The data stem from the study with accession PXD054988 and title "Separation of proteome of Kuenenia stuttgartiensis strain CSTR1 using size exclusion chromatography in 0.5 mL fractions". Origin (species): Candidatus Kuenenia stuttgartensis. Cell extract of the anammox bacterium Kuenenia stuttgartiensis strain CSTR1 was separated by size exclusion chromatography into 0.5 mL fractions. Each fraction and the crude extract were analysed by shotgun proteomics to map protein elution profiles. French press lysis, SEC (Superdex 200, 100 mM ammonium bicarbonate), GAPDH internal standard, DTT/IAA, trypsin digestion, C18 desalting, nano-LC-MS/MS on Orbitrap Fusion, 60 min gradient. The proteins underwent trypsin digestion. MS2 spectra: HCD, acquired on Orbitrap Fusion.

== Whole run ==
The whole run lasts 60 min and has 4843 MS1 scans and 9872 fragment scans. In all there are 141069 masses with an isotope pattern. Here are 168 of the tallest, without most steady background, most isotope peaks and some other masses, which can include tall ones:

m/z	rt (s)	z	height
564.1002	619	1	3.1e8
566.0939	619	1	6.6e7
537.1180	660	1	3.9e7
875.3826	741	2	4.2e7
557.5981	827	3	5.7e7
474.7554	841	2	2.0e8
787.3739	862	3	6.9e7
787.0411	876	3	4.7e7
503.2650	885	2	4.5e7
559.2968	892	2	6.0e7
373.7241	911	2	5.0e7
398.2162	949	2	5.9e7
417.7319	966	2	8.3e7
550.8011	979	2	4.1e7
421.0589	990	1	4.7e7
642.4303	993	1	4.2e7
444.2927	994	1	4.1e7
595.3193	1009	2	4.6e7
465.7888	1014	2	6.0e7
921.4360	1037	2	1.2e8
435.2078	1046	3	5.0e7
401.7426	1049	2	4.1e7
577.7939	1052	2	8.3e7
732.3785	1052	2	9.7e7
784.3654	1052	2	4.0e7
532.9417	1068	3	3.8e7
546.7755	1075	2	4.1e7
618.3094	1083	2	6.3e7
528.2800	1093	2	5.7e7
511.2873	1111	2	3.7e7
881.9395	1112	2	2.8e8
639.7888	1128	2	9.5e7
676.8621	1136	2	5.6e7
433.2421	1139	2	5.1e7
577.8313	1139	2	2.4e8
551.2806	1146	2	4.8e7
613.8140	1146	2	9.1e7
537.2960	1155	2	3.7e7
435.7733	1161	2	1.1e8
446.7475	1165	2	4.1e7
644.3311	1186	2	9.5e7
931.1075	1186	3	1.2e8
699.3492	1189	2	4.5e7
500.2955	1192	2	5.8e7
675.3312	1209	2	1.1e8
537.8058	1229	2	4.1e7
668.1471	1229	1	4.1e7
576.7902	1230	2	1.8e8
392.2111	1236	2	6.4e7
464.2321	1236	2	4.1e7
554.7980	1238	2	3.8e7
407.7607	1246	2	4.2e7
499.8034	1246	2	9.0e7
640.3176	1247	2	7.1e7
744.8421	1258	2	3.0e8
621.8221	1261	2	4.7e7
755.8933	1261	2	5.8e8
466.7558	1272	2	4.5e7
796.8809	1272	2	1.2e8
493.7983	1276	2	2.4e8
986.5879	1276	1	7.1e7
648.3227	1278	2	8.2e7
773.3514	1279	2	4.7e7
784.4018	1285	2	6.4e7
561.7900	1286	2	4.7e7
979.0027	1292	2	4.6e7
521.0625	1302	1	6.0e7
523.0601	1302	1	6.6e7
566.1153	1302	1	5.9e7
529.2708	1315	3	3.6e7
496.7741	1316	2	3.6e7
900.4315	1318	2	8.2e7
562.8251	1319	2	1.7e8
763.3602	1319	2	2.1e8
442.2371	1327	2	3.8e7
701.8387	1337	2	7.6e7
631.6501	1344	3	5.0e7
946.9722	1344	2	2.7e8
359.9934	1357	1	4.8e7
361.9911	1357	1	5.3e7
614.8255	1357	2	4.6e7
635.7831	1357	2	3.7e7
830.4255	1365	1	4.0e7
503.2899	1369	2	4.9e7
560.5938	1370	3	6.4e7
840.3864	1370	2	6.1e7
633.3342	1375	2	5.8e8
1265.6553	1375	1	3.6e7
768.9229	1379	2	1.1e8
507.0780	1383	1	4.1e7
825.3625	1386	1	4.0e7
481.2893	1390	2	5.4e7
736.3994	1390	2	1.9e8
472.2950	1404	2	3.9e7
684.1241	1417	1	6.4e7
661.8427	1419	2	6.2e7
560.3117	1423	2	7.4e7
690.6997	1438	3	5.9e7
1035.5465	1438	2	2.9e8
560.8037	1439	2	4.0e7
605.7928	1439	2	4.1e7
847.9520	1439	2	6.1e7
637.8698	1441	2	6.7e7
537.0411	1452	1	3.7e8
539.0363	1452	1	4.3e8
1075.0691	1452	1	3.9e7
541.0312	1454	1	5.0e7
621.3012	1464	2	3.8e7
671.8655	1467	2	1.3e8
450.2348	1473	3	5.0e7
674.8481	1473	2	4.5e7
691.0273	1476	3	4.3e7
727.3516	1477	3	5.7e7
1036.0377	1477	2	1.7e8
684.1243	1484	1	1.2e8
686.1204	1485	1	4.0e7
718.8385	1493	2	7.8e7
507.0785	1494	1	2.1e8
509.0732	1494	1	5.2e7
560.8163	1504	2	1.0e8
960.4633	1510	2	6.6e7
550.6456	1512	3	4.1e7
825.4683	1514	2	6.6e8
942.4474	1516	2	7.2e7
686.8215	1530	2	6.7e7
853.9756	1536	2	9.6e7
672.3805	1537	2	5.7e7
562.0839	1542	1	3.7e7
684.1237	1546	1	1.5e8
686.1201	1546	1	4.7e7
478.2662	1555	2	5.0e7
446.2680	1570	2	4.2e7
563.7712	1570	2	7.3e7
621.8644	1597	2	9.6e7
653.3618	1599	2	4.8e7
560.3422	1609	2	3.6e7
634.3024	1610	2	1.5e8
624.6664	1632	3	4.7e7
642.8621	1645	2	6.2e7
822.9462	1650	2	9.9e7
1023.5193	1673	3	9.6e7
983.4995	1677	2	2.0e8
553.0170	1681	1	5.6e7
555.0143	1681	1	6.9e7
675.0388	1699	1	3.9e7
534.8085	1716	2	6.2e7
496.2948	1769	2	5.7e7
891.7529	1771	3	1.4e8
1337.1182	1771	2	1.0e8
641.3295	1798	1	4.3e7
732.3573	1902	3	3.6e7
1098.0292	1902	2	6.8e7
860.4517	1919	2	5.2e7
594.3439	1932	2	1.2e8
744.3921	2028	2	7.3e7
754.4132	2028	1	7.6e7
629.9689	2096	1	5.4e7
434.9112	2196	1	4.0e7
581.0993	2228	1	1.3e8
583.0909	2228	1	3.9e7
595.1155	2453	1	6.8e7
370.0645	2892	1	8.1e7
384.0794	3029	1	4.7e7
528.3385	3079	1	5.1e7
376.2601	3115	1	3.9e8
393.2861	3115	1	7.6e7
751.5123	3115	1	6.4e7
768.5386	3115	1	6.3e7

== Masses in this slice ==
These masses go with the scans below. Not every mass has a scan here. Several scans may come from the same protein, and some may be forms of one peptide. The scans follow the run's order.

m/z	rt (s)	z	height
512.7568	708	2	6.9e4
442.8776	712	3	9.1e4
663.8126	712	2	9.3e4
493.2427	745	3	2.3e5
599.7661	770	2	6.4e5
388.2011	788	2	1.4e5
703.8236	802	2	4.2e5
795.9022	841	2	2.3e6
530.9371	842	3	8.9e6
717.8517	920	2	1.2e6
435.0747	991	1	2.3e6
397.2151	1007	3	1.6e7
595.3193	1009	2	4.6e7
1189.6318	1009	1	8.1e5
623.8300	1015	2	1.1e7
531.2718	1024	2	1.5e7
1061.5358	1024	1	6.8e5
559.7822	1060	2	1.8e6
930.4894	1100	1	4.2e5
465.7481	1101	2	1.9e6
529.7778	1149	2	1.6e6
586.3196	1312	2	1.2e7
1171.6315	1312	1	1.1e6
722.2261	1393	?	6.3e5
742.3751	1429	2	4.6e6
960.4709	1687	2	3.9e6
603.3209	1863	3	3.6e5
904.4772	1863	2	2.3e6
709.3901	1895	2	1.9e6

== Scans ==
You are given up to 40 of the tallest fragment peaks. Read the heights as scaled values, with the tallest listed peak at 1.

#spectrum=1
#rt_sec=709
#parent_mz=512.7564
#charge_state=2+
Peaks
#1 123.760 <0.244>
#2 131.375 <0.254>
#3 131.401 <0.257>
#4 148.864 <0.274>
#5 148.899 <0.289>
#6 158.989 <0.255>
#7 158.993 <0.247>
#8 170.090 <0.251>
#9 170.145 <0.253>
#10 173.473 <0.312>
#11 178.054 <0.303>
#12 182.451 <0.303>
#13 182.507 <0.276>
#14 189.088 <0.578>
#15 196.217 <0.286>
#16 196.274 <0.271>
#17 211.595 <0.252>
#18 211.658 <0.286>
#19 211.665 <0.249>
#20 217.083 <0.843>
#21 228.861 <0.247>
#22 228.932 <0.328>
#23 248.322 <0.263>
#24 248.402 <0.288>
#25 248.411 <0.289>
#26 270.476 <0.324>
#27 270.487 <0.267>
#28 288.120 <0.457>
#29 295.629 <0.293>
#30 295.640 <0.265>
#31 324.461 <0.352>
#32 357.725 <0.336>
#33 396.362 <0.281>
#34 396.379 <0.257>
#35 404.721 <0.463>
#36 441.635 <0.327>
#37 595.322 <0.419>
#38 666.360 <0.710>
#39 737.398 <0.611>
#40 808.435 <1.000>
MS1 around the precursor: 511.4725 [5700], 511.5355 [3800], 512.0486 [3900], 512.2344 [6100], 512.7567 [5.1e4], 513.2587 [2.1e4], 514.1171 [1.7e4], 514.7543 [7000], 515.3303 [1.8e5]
Marked peaks:
808.44  y7
217.08  b2
666.36  y5
737.40  y6
189.09  a2
404.72  y7 2+
288.12  b3
595.32  y4
Proposed peptide: SEAAAEYKR
Confidence: 0.80
Next best: none
From: DUF11 domain-containing protein (kustd1988, Q1Q072, Kuenenia stuttgartiensis), if the peptide is right

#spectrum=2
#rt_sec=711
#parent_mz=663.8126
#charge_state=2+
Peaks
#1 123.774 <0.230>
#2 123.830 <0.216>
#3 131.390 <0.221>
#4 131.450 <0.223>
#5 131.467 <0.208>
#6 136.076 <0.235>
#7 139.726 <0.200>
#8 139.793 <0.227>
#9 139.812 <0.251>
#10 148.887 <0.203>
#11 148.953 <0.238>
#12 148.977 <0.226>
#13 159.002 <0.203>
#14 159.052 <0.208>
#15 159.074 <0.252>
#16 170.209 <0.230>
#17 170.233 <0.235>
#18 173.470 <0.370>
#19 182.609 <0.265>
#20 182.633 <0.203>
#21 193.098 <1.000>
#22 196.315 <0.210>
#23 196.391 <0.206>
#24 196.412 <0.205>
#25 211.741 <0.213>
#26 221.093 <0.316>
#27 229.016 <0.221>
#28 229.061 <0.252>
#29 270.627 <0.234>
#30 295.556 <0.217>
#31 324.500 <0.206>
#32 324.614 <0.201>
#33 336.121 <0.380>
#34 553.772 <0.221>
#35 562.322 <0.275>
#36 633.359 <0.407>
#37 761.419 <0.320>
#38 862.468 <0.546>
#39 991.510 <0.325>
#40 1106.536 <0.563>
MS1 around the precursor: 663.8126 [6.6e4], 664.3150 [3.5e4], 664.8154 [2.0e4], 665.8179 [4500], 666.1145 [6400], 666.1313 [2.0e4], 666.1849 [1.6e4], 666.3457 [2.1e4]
Marked peaks:
193.10  a2
1106.54  y10
862.47  y8
633.36  y6
336.12  b3
991.51  y9
761.42  y7
221.09  b2
562.32  y5
136.08  immonium Y
553.77  y10 2+
Proposed peptide: GYDETQAASEKK
Confidence: 0.99
Next best: none
From: DUF11 domain-containing protein (kustd1988, Q1Q072, Kuenenia stuttgartiensis)

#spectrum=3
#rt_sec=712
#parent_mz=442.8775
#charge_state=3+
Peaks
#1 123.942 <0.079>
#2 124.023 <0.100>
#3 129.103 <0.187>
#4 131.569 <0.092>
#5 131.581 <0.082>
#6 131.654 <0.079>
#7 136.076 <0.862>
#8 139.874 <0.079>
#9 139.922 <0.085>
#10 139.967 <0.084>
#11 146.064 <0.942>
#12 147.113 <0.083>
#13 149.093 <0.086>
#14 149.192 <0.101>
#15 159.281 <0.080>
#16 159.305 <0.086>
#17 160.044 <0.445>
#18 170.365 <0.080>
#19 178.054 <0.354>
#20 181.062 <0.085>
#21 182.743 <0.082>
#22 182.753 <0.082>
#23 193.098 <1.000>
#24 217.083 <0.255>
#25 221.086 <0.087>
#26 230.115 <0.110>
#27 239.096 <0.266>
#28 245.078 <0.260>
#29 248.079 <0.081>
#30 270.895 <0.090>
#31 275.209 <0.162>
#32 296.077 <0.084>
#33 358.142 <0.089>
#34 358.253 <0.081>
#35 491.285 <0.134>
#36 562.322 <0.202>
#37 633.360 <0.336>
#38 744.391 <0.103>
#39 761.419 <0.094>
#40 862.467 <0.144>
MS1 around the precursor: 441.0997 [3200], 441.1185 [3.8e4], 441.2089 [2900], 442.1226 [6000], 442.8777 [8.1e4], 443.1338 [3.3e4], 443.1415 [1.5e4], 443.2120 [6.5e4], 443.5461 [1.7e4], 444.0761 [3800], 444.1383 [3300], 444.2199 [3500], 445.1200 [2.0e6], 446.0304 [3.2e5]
Same neutral mass as scan 2, at another charge and at about the same time. The peaks in common include scan 2's y5, y6, y7 and y8.
Marked peaks:
193.10  a2
136.08  immonium Y
633.36  y6
562.32  y5
129.10  y1-H2O
275.21  y2
862.47  y8
491.29  y4
230.12  int(AAS)
744.39  y7-NH3
761.42  y7
147.11  y1
Proposed peptide: GYDETQAASEKK
Confidence: 0.99
Next best: none
From: DUF11 domain-containing protein (kustd1988, Q1Q072, Kuenenia stuttgartiensis)

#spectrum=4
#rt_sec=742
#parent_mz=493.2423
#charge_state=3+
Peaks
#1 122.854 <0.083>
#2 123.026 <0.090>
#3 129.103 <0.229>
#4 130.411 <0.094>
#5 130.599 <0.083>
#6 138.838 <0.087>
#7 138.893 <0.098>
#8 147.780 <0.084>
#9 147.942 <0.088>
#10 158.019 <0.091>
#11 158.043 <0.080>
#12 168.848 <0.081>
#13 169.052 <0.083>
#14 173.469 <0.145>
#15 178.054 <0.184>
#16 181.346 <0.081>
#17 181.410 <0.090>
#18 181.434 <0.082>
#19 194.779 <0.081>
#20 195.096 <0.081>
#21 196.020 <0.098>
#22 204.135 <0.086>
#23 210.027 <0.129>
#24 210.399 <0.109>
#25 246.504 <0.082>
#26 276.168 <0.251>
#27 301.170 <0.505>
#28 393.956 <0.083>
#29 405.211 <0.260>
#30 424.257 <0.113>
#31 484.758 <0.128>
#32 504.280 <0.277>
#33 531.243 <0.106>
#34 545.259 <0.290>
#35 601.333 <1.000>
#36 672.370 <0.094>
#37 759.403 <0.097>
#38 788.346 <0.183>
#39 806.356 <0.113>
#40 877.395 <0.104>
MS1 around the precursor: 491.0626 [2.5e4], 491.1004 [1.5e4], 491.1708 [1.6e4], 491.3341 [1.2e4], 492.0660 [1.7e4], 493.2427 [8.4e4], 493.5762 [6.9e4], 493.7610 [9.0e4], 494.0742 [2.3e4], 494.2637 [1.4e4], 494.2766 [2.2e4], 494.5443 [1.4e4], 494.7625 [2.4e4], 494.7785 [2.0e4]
Marked peaks:
601.33  y5
301.17  y5 2+
504.28  y4
405.21  y3
276.17  y2
788.35  b8-H2O
806.36  b8
531.24  b5
877.40  b9
759.40  y7
672.37  y6
Proposed peptide: KSGEETSSAPVETR
Confidence: 0.99
Next best: none
From: Exonuclease SbcC (KsCSTR_07100, Q1PZM2, Kuenenia stuttgartiensis)

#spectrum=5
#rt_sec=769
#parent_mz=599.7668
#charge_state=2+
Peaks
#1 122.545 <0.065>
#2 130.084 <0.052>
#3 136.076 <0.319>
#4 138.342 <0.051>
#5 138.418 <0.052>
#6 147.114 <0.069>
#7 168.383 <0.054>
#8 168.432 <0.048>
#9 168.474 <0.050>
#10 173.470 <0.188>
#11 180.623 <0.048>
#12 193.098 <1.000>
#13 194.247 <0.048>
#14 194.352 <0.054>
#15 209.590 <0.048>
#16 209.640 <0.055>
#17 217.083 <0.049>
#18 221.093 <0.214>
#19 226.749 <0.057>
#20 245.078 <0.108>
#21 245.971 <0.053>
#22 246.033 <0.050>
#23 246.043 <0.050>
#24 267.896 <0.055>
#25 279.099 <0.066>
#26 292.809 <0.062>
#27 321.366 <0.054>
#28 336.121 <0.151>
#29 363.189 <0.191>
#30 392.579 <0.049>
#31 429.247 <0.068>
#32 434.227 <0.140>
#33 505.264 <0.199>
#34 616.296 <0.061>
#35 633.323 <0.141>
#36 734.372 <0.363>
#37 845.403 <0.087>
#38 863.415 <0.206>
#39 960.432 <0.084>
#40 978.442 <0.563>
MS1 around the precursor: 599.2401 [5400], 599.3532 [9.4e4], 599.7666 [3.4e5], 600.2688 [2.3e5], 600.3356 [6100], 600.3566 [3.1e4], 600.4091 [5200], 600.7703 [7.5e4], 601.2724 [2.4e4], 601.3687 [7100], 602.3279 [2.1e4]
Relative to scan 2, the neutral mass is about 128.09 Da lighter. The peaks in common include scan 2's b2 and b3. Moved by the same mass: scan 2's y5 to 434.23 (y4 here), y6 to 505.26 (y5 here), y7 to 633.32 (y6 here), y8 to 734.37 (y7 here), y9 to 863.42 (y8 here).
Marked peaks:
193.10  a2
978.44  y9
734.37  y7
136.08  immonium Y
221.09  b2
863.42  y8
505.26  y5
363.19  y3
336.12  b3
633.32  y6
434.23  y4
245.08  int(DE)
845.40  y8-H2O
960.43  y9-H2O
147.11  y1
279.10  int(YD)
616.30  y6-NH3
130.08  y1-NH3
217.08  int(SE)
Proposed peptide: GYDETQAASEK
Confidence: 0.99
Next best: none
From: DUF11 domain-containing protein (kustd1988, Q1Q072, Kuenenia stuttgartiensis)

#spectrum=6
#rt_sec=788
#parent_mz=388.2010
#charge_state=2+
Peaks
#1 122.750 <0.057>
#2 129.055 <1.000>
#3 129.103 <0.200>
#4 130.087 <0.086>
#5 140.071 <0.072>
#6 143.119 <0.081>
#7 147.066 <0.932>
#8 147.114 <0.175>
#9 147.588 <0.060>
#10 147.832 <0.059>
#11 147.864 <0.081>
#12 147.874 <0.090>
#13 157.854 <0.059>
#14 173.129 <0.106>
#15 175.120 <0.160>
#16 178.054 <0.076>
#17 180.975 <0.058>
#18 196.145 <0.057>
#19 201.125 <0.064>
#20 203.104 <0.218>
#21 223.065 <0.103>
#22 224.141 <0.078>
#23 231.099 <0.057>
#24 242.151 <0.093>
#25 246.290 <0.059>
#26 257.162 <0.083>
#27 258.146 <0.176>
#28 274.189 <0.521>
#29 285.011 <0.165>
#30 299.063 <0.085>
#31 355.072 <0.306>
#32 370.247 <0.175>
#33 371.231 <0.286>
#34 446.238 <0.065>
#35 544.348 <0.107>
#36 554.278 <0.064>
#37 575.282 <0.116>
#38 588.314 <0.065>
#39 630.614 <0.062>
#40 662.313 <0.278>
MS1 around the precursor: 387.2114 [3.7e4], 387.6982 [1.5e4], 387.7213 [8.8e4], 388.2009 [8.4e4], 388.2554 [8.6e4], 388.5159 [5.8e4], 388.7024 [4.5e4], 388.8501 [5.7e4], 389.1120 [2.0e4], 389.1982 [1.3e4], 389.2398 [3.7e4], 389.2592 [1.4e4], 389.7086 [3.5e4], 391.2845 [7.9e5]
Marked peaks:
274.19  y2
662.31  y6
175.12  y1
575.28  y5
173.13  a2
257.16  y2-NH3
446.24  y4
201.13  b2
Proposed peptide: LSEGDVR
Confidence: 0.98
Next best: none
From: DUF11 domain-containing protein (kustd1988, Q1Q072, Kuenenia stuttgartiensis)

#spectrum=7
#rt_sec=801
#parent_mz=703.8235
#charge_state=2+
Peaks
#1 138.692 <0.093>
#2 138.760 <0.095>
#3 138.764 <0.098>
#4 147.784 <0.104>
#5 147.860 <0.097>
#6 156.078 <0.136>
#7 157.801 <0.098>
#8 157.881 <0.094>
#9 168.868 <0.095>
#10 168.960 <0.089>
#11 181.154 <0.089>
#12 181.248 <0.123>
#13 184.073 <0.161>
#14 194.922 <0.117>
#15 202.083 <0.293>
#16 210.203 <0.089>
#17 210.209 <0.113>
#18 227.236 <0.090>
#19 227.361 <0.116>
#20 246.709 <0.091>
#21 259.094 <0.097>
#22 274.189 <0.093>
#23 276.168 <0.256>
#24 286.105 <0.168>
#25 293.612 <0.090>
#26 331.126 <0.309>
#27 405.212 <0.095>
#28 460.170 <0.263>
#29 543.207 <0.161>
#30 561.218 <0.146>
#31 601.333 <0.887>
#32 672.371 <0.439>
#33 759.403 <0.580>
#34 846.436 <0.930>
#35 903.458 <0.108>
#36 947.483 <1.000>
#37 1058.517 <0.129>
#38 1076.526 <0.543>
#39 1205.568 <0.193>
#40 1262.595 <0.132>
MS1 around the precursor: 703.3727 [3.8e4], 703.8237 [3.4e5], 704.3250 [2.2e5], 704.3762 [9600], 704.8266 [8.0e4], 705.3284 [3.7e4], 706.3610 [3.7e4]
Against scan 4, this peptide measures about 71.07 Da lighter. Recurring here: scan 4's y2, y3, y5, y6 and y7. Moved by the same mass: that scan's b5 to 460.17 (b4 here).
Marked peaks:
947.48  y9
846.44  y8
601.33  y5
759.40  y7
1076.53  y10
672.37  y6
331.13  b3
202.08  b2
460.17  b4
276.17  y2
1205.57  y11
184.07  b2-H2O
543.21  b5-H2O
561.22  b5
1262.60  y12
1058.52  y10-H2O
259.09  int(EE)
405.21  y3
Proposed peptide: (+57.02)-SGEETSSAPVETR
Confidence: 0.90
Next best: none
From: Exonuclease SbcC (KsCSTR_07100, Q1PZM2, Kuenenia stuttgartiensis)

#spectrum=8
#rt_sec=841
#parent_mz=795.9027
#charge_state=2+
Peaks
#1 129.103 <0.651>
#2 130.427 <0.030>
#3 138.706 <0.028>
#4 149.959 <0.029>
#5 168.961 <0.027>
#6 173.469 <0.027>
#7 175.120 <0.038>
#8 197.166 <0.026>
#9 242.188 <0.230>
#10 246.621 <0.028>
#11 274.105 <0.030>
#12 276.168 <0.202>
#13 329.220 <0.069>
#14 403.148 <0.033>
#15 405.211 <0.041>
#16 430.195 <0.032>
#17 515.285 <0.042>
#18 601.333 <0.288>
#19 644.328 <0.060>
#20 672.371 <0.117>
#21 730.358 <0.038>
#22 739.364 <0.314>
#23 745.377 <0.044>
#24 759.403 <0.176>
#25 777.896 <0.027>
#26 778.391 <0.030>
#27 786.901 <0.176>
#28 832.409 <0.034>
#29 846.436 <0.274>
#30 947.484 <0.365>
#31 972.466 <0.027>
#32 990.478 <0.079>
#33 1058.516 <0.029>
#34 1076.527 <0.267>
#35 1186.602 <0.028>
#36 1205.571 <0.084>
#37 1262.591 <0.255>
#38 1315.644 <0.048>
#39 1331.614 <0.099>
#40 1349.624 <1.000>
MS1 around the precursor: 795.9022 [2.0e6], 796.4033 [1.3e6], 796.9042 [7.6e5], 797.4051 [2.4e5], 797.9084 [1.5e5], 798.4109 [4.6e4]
Against scan 4, the neutral mass is about 113.09 Da heavier. Recurring here: scan 4's y2, y3, y5, y6 and y7. Shifted by that mass: that scan's b5 to 644.33 (b6 here), b9 to 990.48 (b10 here).
Marked peaks:
1349.62  y13
947.48  y9
739.36  y14 2+
601.33  y5
846.44  y8
1076.53  y10
1262.59  y12
242.19  b2
276.17  y2
786.90  precursor-H2O 2+
759.40  y7
672.37  y6
1331.61  y13-H2O
1205.57  y11
990.48  b10
329.22  b3
644.33  b6
1315.64  b13
745.38  b7
515.29  b5
405.21  y3
175.12  y1
730.36  y14-H2O 2+
832.41  b8
403.15  int(SGEE)
274.11  int(SGE)
1058.52  y10-H2O
1186.60  b12
972.47  b10-H2O
Proposed peptide: LKSGEETSSAPVETR
Confidence: 0.99
Next best: none
From: Exonuclease SbcC (KsCSTR_07100, Q1PZM2, Kuenenia stuttgartiensis)

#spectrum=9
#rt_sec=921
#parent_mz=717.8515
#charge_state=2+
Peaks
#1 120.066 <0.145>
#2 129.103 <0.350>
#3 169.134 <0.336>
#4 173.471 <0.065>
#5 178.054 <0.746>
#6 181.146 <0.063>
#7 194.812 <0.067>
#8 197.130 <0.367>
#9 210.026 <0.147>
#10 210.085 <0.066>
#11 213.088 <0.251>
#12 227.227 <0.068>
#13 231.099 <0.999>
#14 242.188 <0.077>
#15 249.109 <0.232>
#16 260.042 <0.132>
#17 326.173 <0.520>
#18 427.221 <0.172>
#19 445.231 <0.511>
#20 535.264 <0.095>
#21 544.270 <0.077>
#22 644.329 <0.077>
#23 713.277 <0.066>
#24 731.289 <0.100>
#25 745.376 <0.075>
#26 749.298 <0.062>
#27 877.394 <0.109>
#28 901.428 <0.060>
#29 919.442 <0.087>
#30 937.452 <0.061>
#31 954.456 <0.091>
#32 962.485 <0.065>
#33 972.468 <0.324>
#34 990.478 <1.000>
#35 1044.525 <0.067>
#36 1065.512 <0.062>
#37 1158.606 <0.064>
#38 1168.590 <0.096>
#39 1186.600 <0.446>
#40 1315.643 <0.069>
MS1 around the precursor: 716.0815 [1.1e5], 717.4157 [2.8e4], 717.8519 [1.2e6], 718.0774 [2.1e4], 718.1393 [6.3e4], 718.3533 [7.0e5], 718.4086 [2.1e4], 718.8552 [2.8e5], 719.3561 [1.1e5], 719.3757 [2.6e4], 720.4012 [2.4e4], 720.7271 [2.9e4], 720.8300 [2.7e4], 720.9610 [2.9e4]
Relative to scan 8, the neutral mass is about 156.10 Da lighter. Shared peaks include that scan's b2, b6, b7, b10, b12 and b13. Shifted by that mass: scan 8's y2 to 120.07 (y1 here), y3 to 249.11 (y2 here), y5 to 445.23 (y4 here).
Marked peaks:
990.48  b10
231.10  y2-H2O
326.17  int(PVE)
445.23  y4
1186.60  b12
197.13  int(PV)
169.13  int(PV-CO)
972.47  b10-H2O
249.11  y2
427.22  y4-H2O
120.07  y1
1168.59  b12-H2O
535.26  b11-H2O 2+
919.44  b9
644.33  b6
242.19  b2
544.27  b11 2+
745.38  b7
1315.64  b13
962.49  a10
1158.61  a12
901.43  b9-H2O
Proposed peptide: LKSGEETSSAPVET
Confidence: 0.99
Next best: none
From: Exonuclease SbcC (KsCSTR_07100, Q1PZM2, Kuenenia stuttgartiensis)

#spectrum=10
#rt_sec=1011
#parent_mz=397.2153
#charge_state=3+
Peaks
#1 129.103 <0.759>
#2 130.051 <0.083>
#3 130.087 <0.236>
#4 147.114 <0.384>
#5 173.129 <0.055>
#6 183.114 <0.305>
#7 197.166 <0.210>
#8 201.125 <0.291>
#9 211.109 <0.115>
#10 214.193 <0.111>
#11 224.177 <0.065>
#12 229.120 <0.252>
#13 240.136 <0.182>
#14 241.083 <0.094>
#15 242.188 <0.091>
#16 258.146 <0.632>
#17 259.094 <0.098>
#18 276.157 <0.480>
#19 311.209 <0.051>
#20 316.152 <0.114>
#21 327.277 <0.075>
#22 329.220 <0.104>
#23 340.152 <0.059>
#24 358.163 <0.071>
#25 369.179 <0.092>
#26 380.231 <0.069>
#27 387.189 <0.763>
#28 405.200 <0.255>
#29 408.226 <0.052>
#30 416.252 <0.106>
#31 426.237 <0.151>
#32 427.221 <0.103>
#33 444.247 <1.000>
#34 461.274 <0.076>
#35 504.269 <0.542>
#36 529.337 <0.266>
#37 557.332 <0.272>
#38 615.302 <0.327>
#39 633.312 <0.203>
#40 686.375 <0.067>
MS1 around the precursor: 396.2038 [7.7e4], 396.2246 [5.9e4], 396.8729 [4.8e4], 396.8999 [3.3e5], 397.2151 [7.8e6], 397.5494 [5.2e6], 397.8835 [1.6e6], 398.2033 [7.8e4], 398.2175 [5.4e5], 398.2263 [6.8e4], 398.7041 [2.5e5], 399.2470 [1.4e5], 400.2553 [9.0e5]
Marked peaks:
444.25  b4
387.19  y3-H2O
129.10  y1-H2O
258.15  y2-H2O
504.27  y4
276.16  y2
147.11  y1
615.30  y5-H2O
183.11  int(IS-H2O)
201.13  int(IS)
557.33  b5
529.34  a5
405.20  y3
229.12  int(DI)
130.09  y1-NH3
633.31  y5
426.24  b4-H2O
316.15  int(ISD)
214.19  a2
416.25  a4
329.22  b3
427.22  b4-NH3
259.09  int(EE)
241.08  int(EE-H2O)
242.19  b2
358.16  int(DIE)
686.38  b6
224.18  b2-H2O
340.15  int(DIE-H2O)
173.13  int(IS-CO)
311.21  b3-H2O
Proposed peptide: KISDIEVEEK
Confidence: 0.99
Next best: none
From: Exonuclease SbcC (KsCSTR_07100, Q1PZM2, Kuenenia stuttgartiensis)

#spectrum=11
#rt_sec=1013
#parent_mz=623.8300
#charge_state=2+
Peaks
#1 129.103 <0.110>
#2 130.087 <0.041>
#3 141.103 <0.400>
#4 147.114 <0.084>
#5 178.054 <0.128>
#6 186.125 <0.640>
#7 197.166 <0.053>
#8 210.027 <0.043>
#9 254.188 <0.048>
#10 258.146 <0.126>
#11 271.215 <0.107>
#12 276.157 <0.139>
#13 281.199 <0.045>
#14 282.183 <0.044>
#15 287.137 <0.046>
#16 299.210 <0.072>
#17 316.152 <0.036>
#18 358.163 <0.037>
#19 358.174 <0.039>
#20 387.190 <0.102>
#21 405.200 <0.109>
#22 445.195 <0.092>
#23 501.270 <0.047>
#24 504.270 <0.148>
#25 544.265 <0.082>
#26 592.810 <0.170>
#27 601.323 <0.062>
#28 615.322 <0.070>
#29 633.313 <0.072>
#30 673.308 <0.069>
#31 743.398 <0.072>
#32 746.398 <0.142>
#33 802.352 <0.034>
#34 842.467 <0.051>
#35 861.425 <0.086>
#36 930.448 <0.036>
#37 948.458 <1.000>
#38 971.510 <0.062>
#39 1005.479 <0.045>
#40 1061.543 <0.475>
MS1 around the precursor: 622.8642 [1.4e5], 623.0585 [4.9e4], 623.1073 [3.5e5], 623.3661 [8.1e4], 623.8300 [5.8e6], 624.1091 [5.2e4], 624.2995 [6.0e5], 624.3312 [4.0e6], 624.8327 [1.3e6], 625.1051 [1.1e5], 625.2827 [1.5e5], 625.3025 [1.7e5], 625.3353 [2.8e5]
Against scan 10, this peptide measures about 57.02 Da heavier. Shared peaks include that scan's y1, y2, y3, y4 and y5. Shifted by that mass: scan 10's b2 to 299.21, b4 to 501.27, b6 to 743.40.
Marked peaks:
948.46  y8
186.13  b1
1061.54  y9
504.27  y4
746.40  y6
276.16  y2
258.15  y2-H2O
129.10  y1-H2O
405.20  y3
271.22  a2
387.19  y3-H2O
445.20  int(SDIE)
861.43  y7
147.11  y1
633.31  y5
299.21  b2
743.40  b6
615.32  precursor-NH3 2+
971.51  b8
842.47  b7
501.27  b4
281.20  b2-H2O
282.18  b2-NH3
130.09  y1-NH3
358.16  int(DIE)
316.15  int(ISD)
930.45  y8-H2O
Proposed peptide: (+57.02)-KISDIEVEEK
Confidence: 0.85
Next best: K(+57.02)ISDIEVEEK, 0.05
These differ only in where the modification sits.
From: Exonuclease SbcC (KsCSTR_07100, Q1PZM2, Kuenenia stuttgartiensis)

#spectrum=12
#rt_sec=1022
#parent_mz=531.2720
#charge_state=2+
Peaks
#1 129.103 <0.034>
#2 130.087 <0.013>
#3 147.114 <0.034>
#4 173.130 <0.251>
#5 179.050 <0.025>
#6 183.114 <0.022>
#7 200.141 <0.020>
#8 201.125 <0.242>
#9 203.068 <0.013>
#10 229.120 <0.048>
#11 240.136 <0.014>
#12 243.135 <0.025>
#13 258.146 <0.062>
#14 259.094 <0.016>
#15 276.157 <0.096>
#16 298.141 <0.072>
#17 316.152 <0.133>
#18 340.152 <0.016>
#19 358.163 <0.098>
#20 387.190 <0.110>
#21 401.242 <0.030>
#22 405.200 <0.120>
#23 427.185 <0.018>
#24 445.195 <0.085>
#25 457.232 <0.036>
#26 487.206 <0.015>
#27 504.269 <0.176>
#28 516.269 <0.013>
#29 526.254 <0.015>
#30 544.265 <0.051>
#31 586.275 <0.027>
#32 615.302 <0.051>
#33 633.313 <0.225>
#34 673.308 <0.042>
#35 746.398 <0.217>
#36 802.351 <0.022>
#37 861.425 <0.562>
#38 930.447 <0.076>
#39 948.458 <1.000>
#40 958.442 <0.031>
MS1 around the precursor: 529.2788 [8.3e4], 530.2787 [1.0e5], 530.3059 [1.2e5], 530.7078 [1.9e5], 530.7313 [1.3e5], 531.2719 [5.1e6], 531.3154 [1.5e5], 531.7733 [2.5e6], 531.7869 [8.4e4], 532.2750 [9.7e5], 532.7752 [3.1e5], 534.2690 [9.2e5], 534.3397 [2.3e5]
Relative to scan 10, the neutral mass is about 128.09 Da lighter. The peaks in common include scan 10's y1, y2, y3, y4 and y5. Moved by the same mass: scan 10's b3 to 201.13 (b2 here), b4 to 316.15 (b3 here).
Marked peaks:
948.46  y8
861.43  y7
173.13  a2
201.13  b2
633.31  y5
746.40  y6
504.27  y4
316.15  b3
405.20  y3
387.19  y3-H2O
358.16  int(DIE)
276.16  y2
445.20  int(SDIE)
930.45  y8-H2O
298.14  b3-H2O
258.15  y2-H2O
615.30  y5-H2O
229.12  int(DI)
457.23  int(DIEV)
129.10  y1-H2O
147.11  y1
243.14  int(IE)
183.11  b2-H2O
259.09  int(EE)
340.15  int(DIE-H2O)
487.21  int(EVEE)
203.07  int(SD)
130.09  y1-NH3
Proposed peptide: ISDIEVEEK
Confidence: 0.99
Next best: none
From: Exonuclease SbcC (KsCSTR_07100, Q1PZM2, Kuenenia stuttgartiensis)

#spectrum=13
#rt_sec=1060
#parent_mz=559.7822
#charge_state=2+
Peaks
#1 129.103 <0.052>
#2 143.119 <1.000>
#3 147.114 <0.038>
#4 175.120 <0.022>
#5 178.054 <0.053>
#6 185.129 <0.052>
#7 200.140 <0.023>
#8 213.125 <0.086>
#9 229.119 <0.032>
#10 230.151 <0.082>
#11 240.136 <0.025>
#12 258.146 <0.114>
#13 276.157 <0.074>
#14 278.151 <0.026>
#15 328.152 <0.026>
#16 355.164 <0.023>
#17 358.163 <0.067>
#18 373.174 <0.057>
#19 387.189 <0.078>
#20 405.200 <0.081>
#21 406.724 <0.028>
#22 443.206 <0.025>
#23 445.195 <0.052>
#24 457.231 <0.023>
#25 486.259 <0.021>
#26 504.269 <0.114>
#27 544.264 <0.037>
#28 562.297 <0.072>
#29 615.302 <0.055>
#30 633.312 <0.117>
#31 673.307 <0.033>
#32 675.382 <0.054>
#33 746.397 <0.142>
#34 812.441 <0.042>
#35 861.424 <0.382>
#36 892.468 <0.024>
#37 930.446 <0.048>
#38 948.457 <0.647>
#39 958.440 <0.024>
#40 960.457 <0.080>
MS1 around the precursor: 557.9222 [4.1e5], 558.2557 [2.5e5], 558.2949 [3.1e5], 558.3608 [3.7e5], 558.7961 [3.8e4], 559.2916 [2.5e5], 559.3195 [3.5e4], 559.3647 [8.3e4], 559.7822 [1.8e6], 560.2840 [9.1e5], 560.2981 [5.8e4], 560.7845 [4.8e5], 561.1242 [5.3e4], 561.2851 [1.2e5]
Compared with scan 12, this peptide measures about 57.02 Da heavier. Recurring here: that scan's y1, y2, y3, y4, y5, y6, y7 and y8. Shifted by that mass: that scan's b2 to 258.15, b3 to 373.17.
Marked peaks:
143.12  a1
948.46  y8
861.42  y7
746.40  y6
633.31  y5
504.27  y4
258.15  b2
230.15  a2
405.20  y3
387.19  y3-H2O
276.16  y2
358.16  int(DIE)
373.17  b3
615.30  b5
445.20  int(SDIE)
129.10  y1-H2O
930.45  y8-H2O
147.11  y1
229.12  int(DI)
240.14  b2-H2O
355.16  b3-H2O
457.23  int(DIEV)
486.26  b4
Proposed peptide: (+57.02)-ISDIEVEEK
Confidence: 0.75
Next best: none
From: Exonuclease SbcC (KsCSTR_07100, Q1PZM2, Kuenenia stuttgartiensis), if the peptide is right

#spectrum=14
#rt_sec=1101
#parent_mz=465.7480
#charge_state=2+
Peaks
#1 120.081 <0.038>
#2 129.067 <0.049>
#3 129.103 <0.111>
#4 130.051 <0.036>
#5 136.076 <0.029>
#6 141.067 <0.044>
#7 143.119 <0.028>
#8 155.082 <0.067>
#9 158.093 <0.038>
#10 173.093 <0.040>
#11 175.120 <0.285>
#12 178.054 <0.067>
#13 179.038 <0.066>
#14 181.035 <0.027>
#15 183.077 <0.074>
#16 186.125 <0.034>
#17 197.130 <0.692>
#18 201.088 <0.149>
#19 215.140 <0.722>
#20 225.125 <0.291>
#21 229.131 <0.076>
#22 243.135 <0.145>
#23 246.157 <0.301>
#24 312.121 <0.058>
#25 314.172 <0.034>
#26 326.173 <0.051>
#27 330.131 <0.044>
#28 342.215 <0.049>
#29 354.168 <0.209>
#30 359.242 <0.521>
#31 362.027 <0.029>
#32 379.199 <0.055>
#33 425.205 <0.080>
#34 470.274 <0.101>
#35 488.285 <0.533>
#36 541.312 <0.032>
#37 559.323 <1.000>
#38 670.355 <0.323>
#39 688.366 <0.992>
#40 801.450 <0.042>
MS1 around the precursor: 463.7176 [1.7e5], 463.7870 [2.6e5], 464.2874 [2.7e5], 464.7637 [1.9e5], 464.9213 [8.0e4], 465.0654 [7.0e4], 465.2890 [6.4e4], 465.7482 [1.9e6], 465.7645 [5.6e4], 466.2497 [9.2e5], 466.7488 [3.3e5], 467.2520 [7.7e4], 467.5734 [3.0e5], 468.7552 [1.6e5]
Marked peaks:
559.32  y5
688.37  y6
215.14  a2
488.29  y4
359.24  y3
670.36  y6-H2O
246.16  y2
225.13  b2-H2O
175.12  y1
354.17  b3-H2O
201.09  int(EA)
243.14  b2
470.27  y4-H2O
425.21  b4-H2O
229.13  y2-NH3
183.08  int(EA-H2O)
312.12  int(EAE-H2O)
342.22  y3-NH3
330.13  int(EAE)
801.45  y7
173.09  int(EA-CO)
158.09  y1-NH3
314.17  int(LEA)
541.31  y5-H2O
Proposed peptide: ELEAELAR
Confidence: 0.99
Next best: none
From: Exonuclease SbcC (KsCSTR_07100, Q1PZM2, Kuenenia stuttgartiensis)

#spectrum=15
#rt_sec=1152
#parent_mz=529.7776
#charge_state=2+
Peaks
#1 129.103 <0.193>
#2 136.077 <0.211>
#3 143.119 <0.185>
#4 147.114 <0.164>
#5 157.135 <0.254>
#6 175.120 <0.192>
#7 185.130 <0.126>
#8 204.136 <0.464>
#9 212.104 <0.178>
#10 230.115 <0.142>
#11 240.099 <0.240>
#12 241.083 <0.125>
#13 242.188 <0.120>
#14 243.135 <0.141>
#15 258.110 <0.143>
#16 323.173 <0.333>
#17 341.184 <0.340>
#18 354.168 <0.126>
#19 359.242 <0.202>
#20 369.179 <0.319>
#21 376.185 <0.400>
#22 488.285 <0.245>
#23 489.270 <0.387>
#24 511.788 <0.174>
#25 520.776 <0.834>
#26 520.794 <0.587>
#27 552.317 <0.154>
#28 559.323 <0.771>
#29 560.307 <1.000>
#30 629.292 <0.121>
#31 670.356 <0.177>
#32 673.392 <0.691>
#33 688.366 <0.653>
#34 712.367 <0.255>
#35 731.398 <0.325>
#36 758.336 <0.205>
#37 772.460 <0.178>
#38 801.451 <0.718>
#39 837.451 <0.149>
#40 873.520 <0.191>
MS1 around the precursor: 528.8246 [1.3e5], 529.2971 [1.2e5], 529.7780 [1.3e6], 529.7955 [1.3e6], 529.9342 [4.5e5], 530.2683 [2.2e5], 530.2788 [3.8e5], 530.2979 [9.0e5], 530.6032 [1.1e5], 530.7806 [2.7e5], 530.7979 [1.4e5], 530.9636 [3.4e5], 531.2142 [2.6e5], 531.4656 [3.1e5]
Relative to scan 14, the neutral mass is about 128.06 Da heavier. Recurring here: that scan's y1, y3, y4, y5, y6 and y7.
Marked peaks:
520.78  precursor-H2O 2+
559.32  y5
801.45  y7
688.37  y6
488.29  y4
240.10  b2-H2O
359.24  y3
175.12  y1
670.36  y6-H2O
258.11  b2
230.12  a2
354.17  b3-NH3
241.08  b2-NH3
Proposed peptide: QELEAELAR
Confidence: 0.99
Next best: none
From: Exonuclease SbcC (KsCSTR_07100, Q1PZM2, Kuenenia stuttgartiensis)

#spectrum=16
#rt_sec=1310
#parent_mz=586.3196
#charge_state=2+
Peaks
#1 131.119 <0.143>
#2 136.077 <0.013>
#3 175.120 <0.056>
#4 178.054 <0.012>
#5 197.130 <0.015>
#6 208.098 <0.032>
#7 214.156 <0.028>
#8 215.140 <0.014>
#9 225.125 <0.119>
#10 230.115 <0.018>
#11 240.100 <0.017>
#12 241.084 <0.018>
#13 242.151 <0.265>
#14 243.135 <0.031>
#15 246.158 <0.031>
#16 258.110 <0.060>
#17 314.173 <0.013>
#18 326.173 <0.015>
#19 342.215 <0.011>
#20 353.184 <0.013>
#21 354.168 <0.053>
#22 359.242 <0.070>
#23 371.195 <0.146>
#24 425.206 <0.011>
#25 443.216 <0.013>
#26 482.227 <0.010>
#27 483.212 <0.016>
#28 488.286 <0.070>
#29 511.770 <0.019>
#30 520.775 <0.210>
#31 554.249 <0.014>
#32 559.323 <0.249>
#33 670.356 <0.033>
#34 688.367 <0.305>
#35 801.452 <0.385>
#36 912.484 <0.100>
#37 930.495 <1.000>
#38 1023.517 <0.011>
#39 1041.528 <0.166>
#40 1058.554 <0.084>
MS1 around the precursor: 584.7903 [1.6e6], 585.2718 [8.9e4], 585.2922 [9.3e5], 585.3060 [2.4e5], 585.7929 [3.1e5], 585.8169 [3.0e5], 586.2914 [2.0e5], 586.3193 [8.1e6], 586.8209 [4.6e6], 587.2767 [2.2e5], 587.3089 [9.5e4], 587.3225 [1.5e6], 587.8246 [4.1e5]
Relative to scan 15, the neutral mass is about 113.08 Da heavier. The peaks in common include that scan's y1, y3, y4, y5, y6 and y7. Moved by the same mass: scan 15's b2 to 371.20 (b3 here).
Marked peaks:
930.50  y8
801.45  y7
688.37  y6
242.15  b2
559.32  y5
520.78  y9-H2O 2+
1041.53  y9-NH3
371.20  b3
225.13  b2-NH3
912.48  y8-H2O
1058.55  y9
359.24  y3
488.29  y4
258.11  int(QE)
175.12  y1
354.17  b3-NH3
670.36  y6-H2O
246.16  y2
243.14  int(EL)
214.16  a2
230.12  int(QE-CO)
240.10  int(QE-H2O)
215.14  int(EL-CO)
443.22  int(ELEA)
353.18  b3-H2O
314.17  int(LEA)
342.22  y3-NH3
Proposed peptide: IQELEAELAR
Confidence: 0.99
Next best: none
From: Exonuclease SbcC (KsCSTR_07100, Q1PZM2, Kuenenia stuttgartiensis)

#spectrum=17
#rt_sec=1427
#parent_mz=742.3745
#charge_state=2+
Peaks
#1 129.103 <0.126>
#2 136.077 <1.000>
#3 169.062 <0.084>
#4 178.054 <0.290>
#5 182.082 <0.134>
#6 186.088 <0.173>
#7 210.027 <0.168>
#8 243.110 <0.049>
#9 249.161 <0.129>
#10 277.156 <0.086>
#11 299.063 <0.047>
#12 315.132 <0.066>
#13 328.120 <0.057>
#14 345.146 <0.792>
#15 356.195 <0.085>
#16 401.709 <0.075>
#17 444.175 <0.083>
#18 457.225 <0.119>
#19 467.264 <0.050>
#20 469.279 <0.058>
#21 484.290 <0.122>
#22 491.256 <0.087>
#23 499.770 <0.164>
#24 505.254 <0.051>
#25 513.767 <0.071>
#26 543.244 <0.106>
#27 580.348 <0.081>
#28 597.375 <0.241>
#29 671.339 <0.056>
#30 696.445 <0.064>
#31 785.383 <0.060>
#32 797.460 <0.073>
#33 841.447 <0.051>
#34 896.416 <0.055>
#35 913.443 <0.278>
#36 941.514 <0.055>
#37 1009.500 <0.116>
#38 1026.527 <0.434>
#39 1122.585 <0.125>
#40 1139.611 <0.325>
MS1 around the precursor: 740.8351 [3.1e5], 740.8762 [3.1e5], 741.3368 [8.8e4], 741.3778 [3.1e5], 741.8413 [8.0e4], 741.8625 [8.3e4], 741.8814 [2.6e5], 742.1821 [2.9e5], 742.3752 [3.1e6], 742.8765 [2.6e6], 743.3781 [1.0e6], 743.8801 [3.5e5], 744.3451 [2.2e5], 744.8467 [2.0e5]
Marked peaks:
136.08  immonium Y
345.15  y2
1026.53  b9
1139.61  b10
913.44  b8
186.09  b2
182.08  y1
249.16  int(IY-CO)
1122.59  b10-NH3
484.29  int(KNQL)
457.23  b8 2+
1009.50  b9-NH3
543.24  b5
277.16  int(IY)
356.20  int(NQL)
169.06  b2-NH3
444.18  b4
513.77  b9 2+
315.13  b3
785.38  b7
469.28  int(NQLI)
671.34  b6
896.42  b8-NH3
941.51  y7
505.25  b9-NH3 2+
243.11  int(NQ)
Proposed peptide: GQEEVKNQLIYY
Confidence: 0.99
Next best: none
From: Exonuclease SbcC (KsCSTR_07100, Q1PZM2, Kuenenia stuttgartiensis)

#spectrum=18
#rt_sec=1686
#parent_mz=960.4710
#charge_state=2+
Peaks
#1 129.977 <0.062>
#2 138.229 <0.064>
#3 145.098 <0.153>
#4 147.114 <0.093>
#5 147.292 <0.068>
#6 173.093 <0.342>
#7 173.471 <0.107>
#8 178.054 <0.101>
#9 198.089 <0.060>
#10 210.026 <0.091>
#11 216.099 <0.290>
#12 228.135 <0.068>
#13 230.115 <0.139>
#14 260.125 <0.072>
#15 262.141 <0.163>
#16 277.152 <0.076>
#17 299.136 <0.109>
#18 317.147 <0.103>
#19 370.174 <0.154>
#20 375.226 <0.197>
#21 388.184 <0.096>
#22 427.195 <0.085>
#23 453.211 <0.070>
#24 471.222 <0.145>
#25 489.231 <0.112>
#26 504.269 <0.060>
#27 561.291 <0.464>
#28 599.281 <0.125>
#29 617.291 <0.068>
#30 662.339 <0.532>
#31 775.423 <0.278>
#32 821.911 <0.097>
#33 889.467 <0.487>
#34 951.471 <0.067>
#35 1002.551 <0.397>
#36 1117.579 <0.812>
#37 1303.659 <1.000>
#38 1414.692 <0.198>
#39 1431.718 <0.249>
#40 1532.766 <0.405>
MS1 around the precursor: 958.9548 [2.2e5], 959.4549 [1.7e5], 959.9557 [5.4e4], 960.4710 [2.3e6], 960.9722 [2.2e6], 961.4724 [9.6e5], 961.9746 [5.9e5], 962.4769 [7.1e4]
Marked peaks:
1303.66  y11
1117.58  y10
662.34  y6
889.47  y8
561.29  y5
1532.77  y13
1002.55  y9
173.09  b2
216.10  int(SQ)
775.42  y7
1431.72  y12
1414.69  y12-NH3
375.23  y3
262.14  y2
370.17  b4-H2O
145.10  a2
471.22  b5-H2O
230.12  int(QT)
599.28  b6-H2O
489.23  b5
299.14  int(SQT-H2O)
317.15  int(SQT)
821.91  y14-H2O 2+
388.18  b4
147.11  y1
260.13  b3
617.29  b6
228.14  int(LN)
951.47  precursor-H2O 2+
198.09  int(SQ-H2O)
504.27  y4
Proposed peptide: TASQTQWDLNLTGELDK
Confidence: 0.99
Next best: none
From: Exonuclease SbcC (KsCSTR_07100, Q1PZM2, Kuenenia stuttgartiensis)

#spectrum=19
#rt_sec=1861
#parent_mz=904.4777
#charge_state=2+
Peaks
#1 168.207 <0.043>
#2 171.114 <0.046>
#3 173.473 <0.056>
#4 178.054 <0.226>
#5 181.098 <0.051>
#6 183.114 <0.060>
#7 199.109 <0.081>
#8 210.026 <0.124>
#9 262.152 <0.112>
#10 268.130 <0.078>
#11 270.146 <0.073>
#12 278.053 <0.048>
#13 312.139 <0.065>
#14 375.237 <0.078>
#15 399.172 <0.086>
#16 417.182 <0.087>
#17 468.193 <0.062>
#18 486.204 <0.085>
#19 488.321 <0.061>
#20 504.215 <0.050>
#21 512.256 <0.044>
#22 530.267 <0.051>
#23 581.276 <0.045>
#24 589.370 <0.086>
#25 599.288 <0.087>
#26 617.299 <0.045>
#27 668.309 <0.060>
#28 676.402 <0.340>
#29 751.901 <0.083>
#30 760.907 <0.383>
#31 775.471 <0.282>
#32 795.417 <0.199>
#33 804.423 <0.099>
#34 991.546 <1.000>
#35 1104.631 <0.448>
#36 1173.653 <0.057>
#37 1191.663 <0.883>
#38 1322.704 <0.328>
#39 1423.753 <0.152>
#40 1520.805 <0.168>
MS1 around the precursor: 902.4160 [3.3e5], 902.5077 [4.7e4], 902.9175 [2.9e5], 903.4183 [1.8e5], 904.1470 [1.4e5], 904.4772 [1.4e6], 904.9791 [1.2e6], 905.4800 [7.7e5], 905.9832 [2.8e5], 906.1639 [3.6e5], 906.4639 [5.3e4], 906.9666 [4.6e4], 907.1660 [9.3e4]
Marked peaks:
991.55  y9
1191.66  y11
1104.63  y10
760.91  y14 2+
676.40  y6
1322.70  y12
775.47  y7
795.42  y15-H2O 2+
1520.81  y14
1423.75  y13
262.15  y2
804.42  y15 2+
417.18  int(SPTM)
599.29  b6-H2O
589.37  y5
751.90  y14-H2O 2+
199.11  int(PT)
375.24  y3
270.15  b3-H2O
488.32  y4
183.11  b2-H2O
1173.65  y11-H2O
530.27  int(PTMSL)
181.10  int(PT-H2O)
171.11  int(PT-CO)
617.30  b6
Proposed peptide: ISSPTMSLSEVSTLISR
Confidence: 0.99
Next best: none
From: Exonuclease SbcC (KsCSTR_07100, Q1PZM2, Kuenenia stuttgartiensis)

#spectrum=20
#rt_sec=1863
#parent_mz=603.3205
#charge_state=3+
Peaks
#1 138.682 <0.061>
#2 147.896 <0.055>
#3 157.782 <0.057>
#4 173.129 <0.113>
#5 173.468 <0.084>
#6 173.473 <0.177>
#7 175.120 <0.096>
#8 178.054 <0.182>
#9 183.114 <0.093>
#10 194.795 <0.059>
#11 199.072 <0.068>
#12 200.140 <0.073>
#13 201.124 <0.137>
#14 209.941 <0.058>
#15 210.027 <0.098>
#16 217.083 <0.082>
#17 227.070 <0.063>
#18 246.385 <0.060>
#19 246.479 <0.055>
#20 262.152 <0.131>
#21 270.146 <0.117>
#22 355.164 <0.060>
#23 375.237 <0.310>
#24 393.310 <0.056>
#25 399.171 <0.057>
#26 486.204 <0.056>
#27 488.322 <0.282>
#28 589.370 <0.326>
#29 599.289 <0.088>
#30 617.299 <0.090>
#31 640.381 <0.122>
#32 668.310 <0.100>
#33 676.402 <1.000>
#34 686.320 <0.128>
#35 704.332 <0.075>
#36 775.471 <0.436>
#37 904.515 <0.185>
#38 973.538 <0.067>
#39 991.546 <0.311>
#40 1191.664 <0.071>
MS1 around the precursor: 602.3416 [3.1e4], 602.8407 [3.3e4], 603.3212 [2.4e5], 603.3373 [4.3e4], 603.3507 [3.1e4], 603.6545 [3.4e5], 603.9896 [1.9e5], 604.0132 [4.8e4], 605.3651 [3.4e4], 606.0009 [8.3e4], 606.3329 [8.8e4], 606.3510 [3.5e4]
Same neutral mass as scan 19, at another charge and at about the same time. Shared peaks include that scan's y2, y3, y4, y5, y6, y7, y9 and y11.
Marked peaks:
676.40  y6
775.47  y7
589.37  y5
991.55  y9
375.24  y3
488.32  y4
904.52  y8
201.12  b2
262.15  y2
686.32  b7-H2O
270.15  b3-H2O
173.13  a2
175.12  y1
183.11  b2-H2O
617.30  b6
599.29  b6-H2O
217.08  int(SE)
704.33  b7
1191.66  y11
199.07  int(SE-H2O)
973.54  y9-H2O
Proposed peptide: ISSPTMSLSEVSTLISR
Confidence: 0.99
Next best: none
From: Exonuclease SbcC (KsCSTR_07100, Q1PZM2, Kuenenia stuttgartiensis)

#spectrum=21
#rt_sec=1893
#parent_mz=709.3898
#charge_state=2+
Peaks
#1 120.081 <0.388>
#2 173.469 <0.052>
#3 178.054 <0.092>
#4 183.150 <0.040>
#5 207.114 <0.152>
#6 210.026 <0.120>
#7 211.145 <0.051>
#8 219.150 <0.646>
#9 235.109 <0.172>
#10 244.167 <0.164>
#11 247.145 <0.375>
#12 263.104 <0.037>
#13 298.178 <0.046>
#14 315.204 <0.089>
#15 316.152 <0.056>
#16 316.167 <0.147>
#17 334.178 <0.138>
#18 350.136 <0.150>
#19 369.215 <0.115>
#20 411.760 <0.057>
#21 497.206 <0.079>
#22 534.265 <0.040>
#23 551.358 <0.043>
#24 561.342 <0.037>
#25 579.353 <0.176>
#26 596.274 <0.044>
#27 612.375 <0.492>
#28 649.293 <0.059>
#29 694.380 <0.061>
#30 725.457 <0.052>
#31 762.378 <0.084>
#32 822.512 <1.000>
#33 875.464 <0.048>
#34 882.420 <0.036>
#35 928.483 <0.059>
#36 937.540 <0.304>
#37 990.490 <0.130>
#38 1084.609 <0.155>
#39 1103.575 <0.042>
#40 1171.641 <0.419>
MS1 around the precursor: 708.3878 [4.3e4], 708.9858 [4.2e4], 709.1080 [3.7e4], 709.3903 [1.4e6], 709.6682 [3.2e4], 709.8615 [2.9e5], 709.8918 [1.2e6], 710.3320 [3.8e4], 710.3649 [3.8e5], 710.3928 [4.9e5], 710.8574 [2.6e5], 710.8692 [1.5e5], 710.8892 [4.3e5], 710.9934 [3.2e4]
Marked peaks:
822.51  y8
219.15  a2
612.38  y6
1171.64  y11
120.08  immonium F
247.15  b2
937.54  y9
579.35  int(PLPSLA)
235.11  int(FS)
244.17  y2
1084.61  y10
207.11  int(FS-CO)
350.14  int(SFD)
316.17  b3-H2O
334.18  b3
990.49  b9
369.22  int(PSLA)
315.20  y3
497.21  int(FSFD)
411.76  y8 2+
725.46  y7
211.15  int(PL)
298.18  y3-NH3
596.27  b5
1103.58  b10
183.15  int(PL-CO)
263.10  int(FD)
Proposed peptide: VFSFDPLPSLAPK
Confidence: 0.99
Next best: none
From: DUF11 domain-containing protein (kustd1988, Q1Q072, Kuenenia stuttgartiensis)

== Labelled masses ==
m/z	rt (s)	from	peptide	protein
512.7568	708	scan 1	SEAAAEYKR (uncertain)	DUF11 domain-containing protein (Q1Q072), if the peptide is right
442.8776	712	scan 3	GYDETQAASEKK	DUF11 domain-containing protein (Q1Q072)
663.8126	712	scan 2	GYDETQAASEKK	DUF11 domain-containing protein (Q1Q072)
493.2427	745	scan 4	KSGEETSSAPVETR	Exonuclease SbcC (Q1PZM2)
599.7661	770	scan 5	GYDETQAASEK	DUF11 domain-containing protein (Q1Q072)
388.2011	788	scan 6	LSEGDVR	DUF11 domain-containing protein (Q1Q072)
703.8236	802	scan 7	(+57.02)-SGEETSSAPVETR	Exonuclease SbcC (Q1PZM2)
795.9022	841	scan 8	LKSGEETSSAPVETR	Exonuclease SbcC (Q1PZM2)
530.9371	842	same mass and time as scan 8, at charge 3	LKSGEETSSAPVETR	Exonuclease SbcC (Q1PZM2)
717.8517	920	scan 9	LKSGEETSSAPVET	Exonuclease SbcC (Q1PZM2)
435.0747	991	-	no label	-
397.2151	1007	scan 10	KISDIEVEEK	Exonuclease SbcC (Q1PZM2)
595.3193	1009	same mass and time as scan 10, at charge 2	KISDIEVEEK	Exonuclease SbcC (Q1PZM2)
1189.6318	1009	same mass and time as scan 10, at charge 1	KISDIEVEEK	Exonuclease SbcC (Q1PZM2)
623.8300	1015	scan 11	(+57.02)-KISDIEVEEK (site uncertain)	Exonuclease SbcC (Q1PZM2)
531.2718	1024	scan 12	ISDIEVEEK	Exonuclease SbcC (Q1PZM2)
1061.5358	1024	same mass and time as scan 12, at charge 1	ISDIEVEEK	Exonuclease SbcC (Q1PZM2)
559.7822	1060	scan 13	(+57.02)-ISDIEVEEK (uncertain)	Exonuclease SbcC (Q1PZM2), if the peptide is right
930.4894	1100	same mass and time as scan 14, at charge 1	ELEAELAR	Exonuclease SbcC (Q1PZM2)
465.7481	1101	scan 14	ELEAELAR	Exonuclease SbcC (Q1PZM2)
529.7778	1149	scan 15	QELEAELAR	Exonuclease SbcC (Q1PZM2)
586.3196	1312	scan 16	IQELEAELAR	Exonuclease SbcC (Q1PZM2)
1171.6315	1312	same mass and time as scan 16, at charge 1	IQELEAELAR	Exonuclease SbcC (Q1PZM2)
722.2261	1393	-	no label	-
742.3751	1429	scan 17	GQEEVKNQLIYY	Exonuclease SbcC (Q1PZM2)
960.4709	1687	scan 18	TASQTQWDLNLTGELDK	Exonuclease SbcC (Q1PZM2)
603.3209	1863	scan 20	ISSPTMSLSEVSTLISR	Exonuclease SbcC (Q1PZM2)
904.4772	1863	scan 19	ISSPTMSLSEVSTLISR	Exonuclease SbcC (Q1PZM2)
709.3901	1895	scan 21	VFSFDPLPSLAPK	DUF11 domain-containing protein (Q1Q072)

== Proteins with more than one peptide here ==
- Scans 2, 3, 5, 6 and 21: 4 peptides of DUF11 domain-containing protein (kustd1988, Q1Q072, Kuenenia stuttgartiensis). These scans cover residues 50-61, 484-496 and 508-514 of its 538 residues. Scan 1 may belong here too.
- Scans 4, 7, 8, 9, 10, 11, 12, 14, 15, 16, 17, 18, 19 and 20: 12 peptides of Exonuclease SbcC (KsCSTR_07100, Q1PZM2, Kuenenia stuttgartiensis). These scans cover residues 165-176, 181-190, 194-235 and 244-260 of its 269 residues. Scan 13 may belong here too.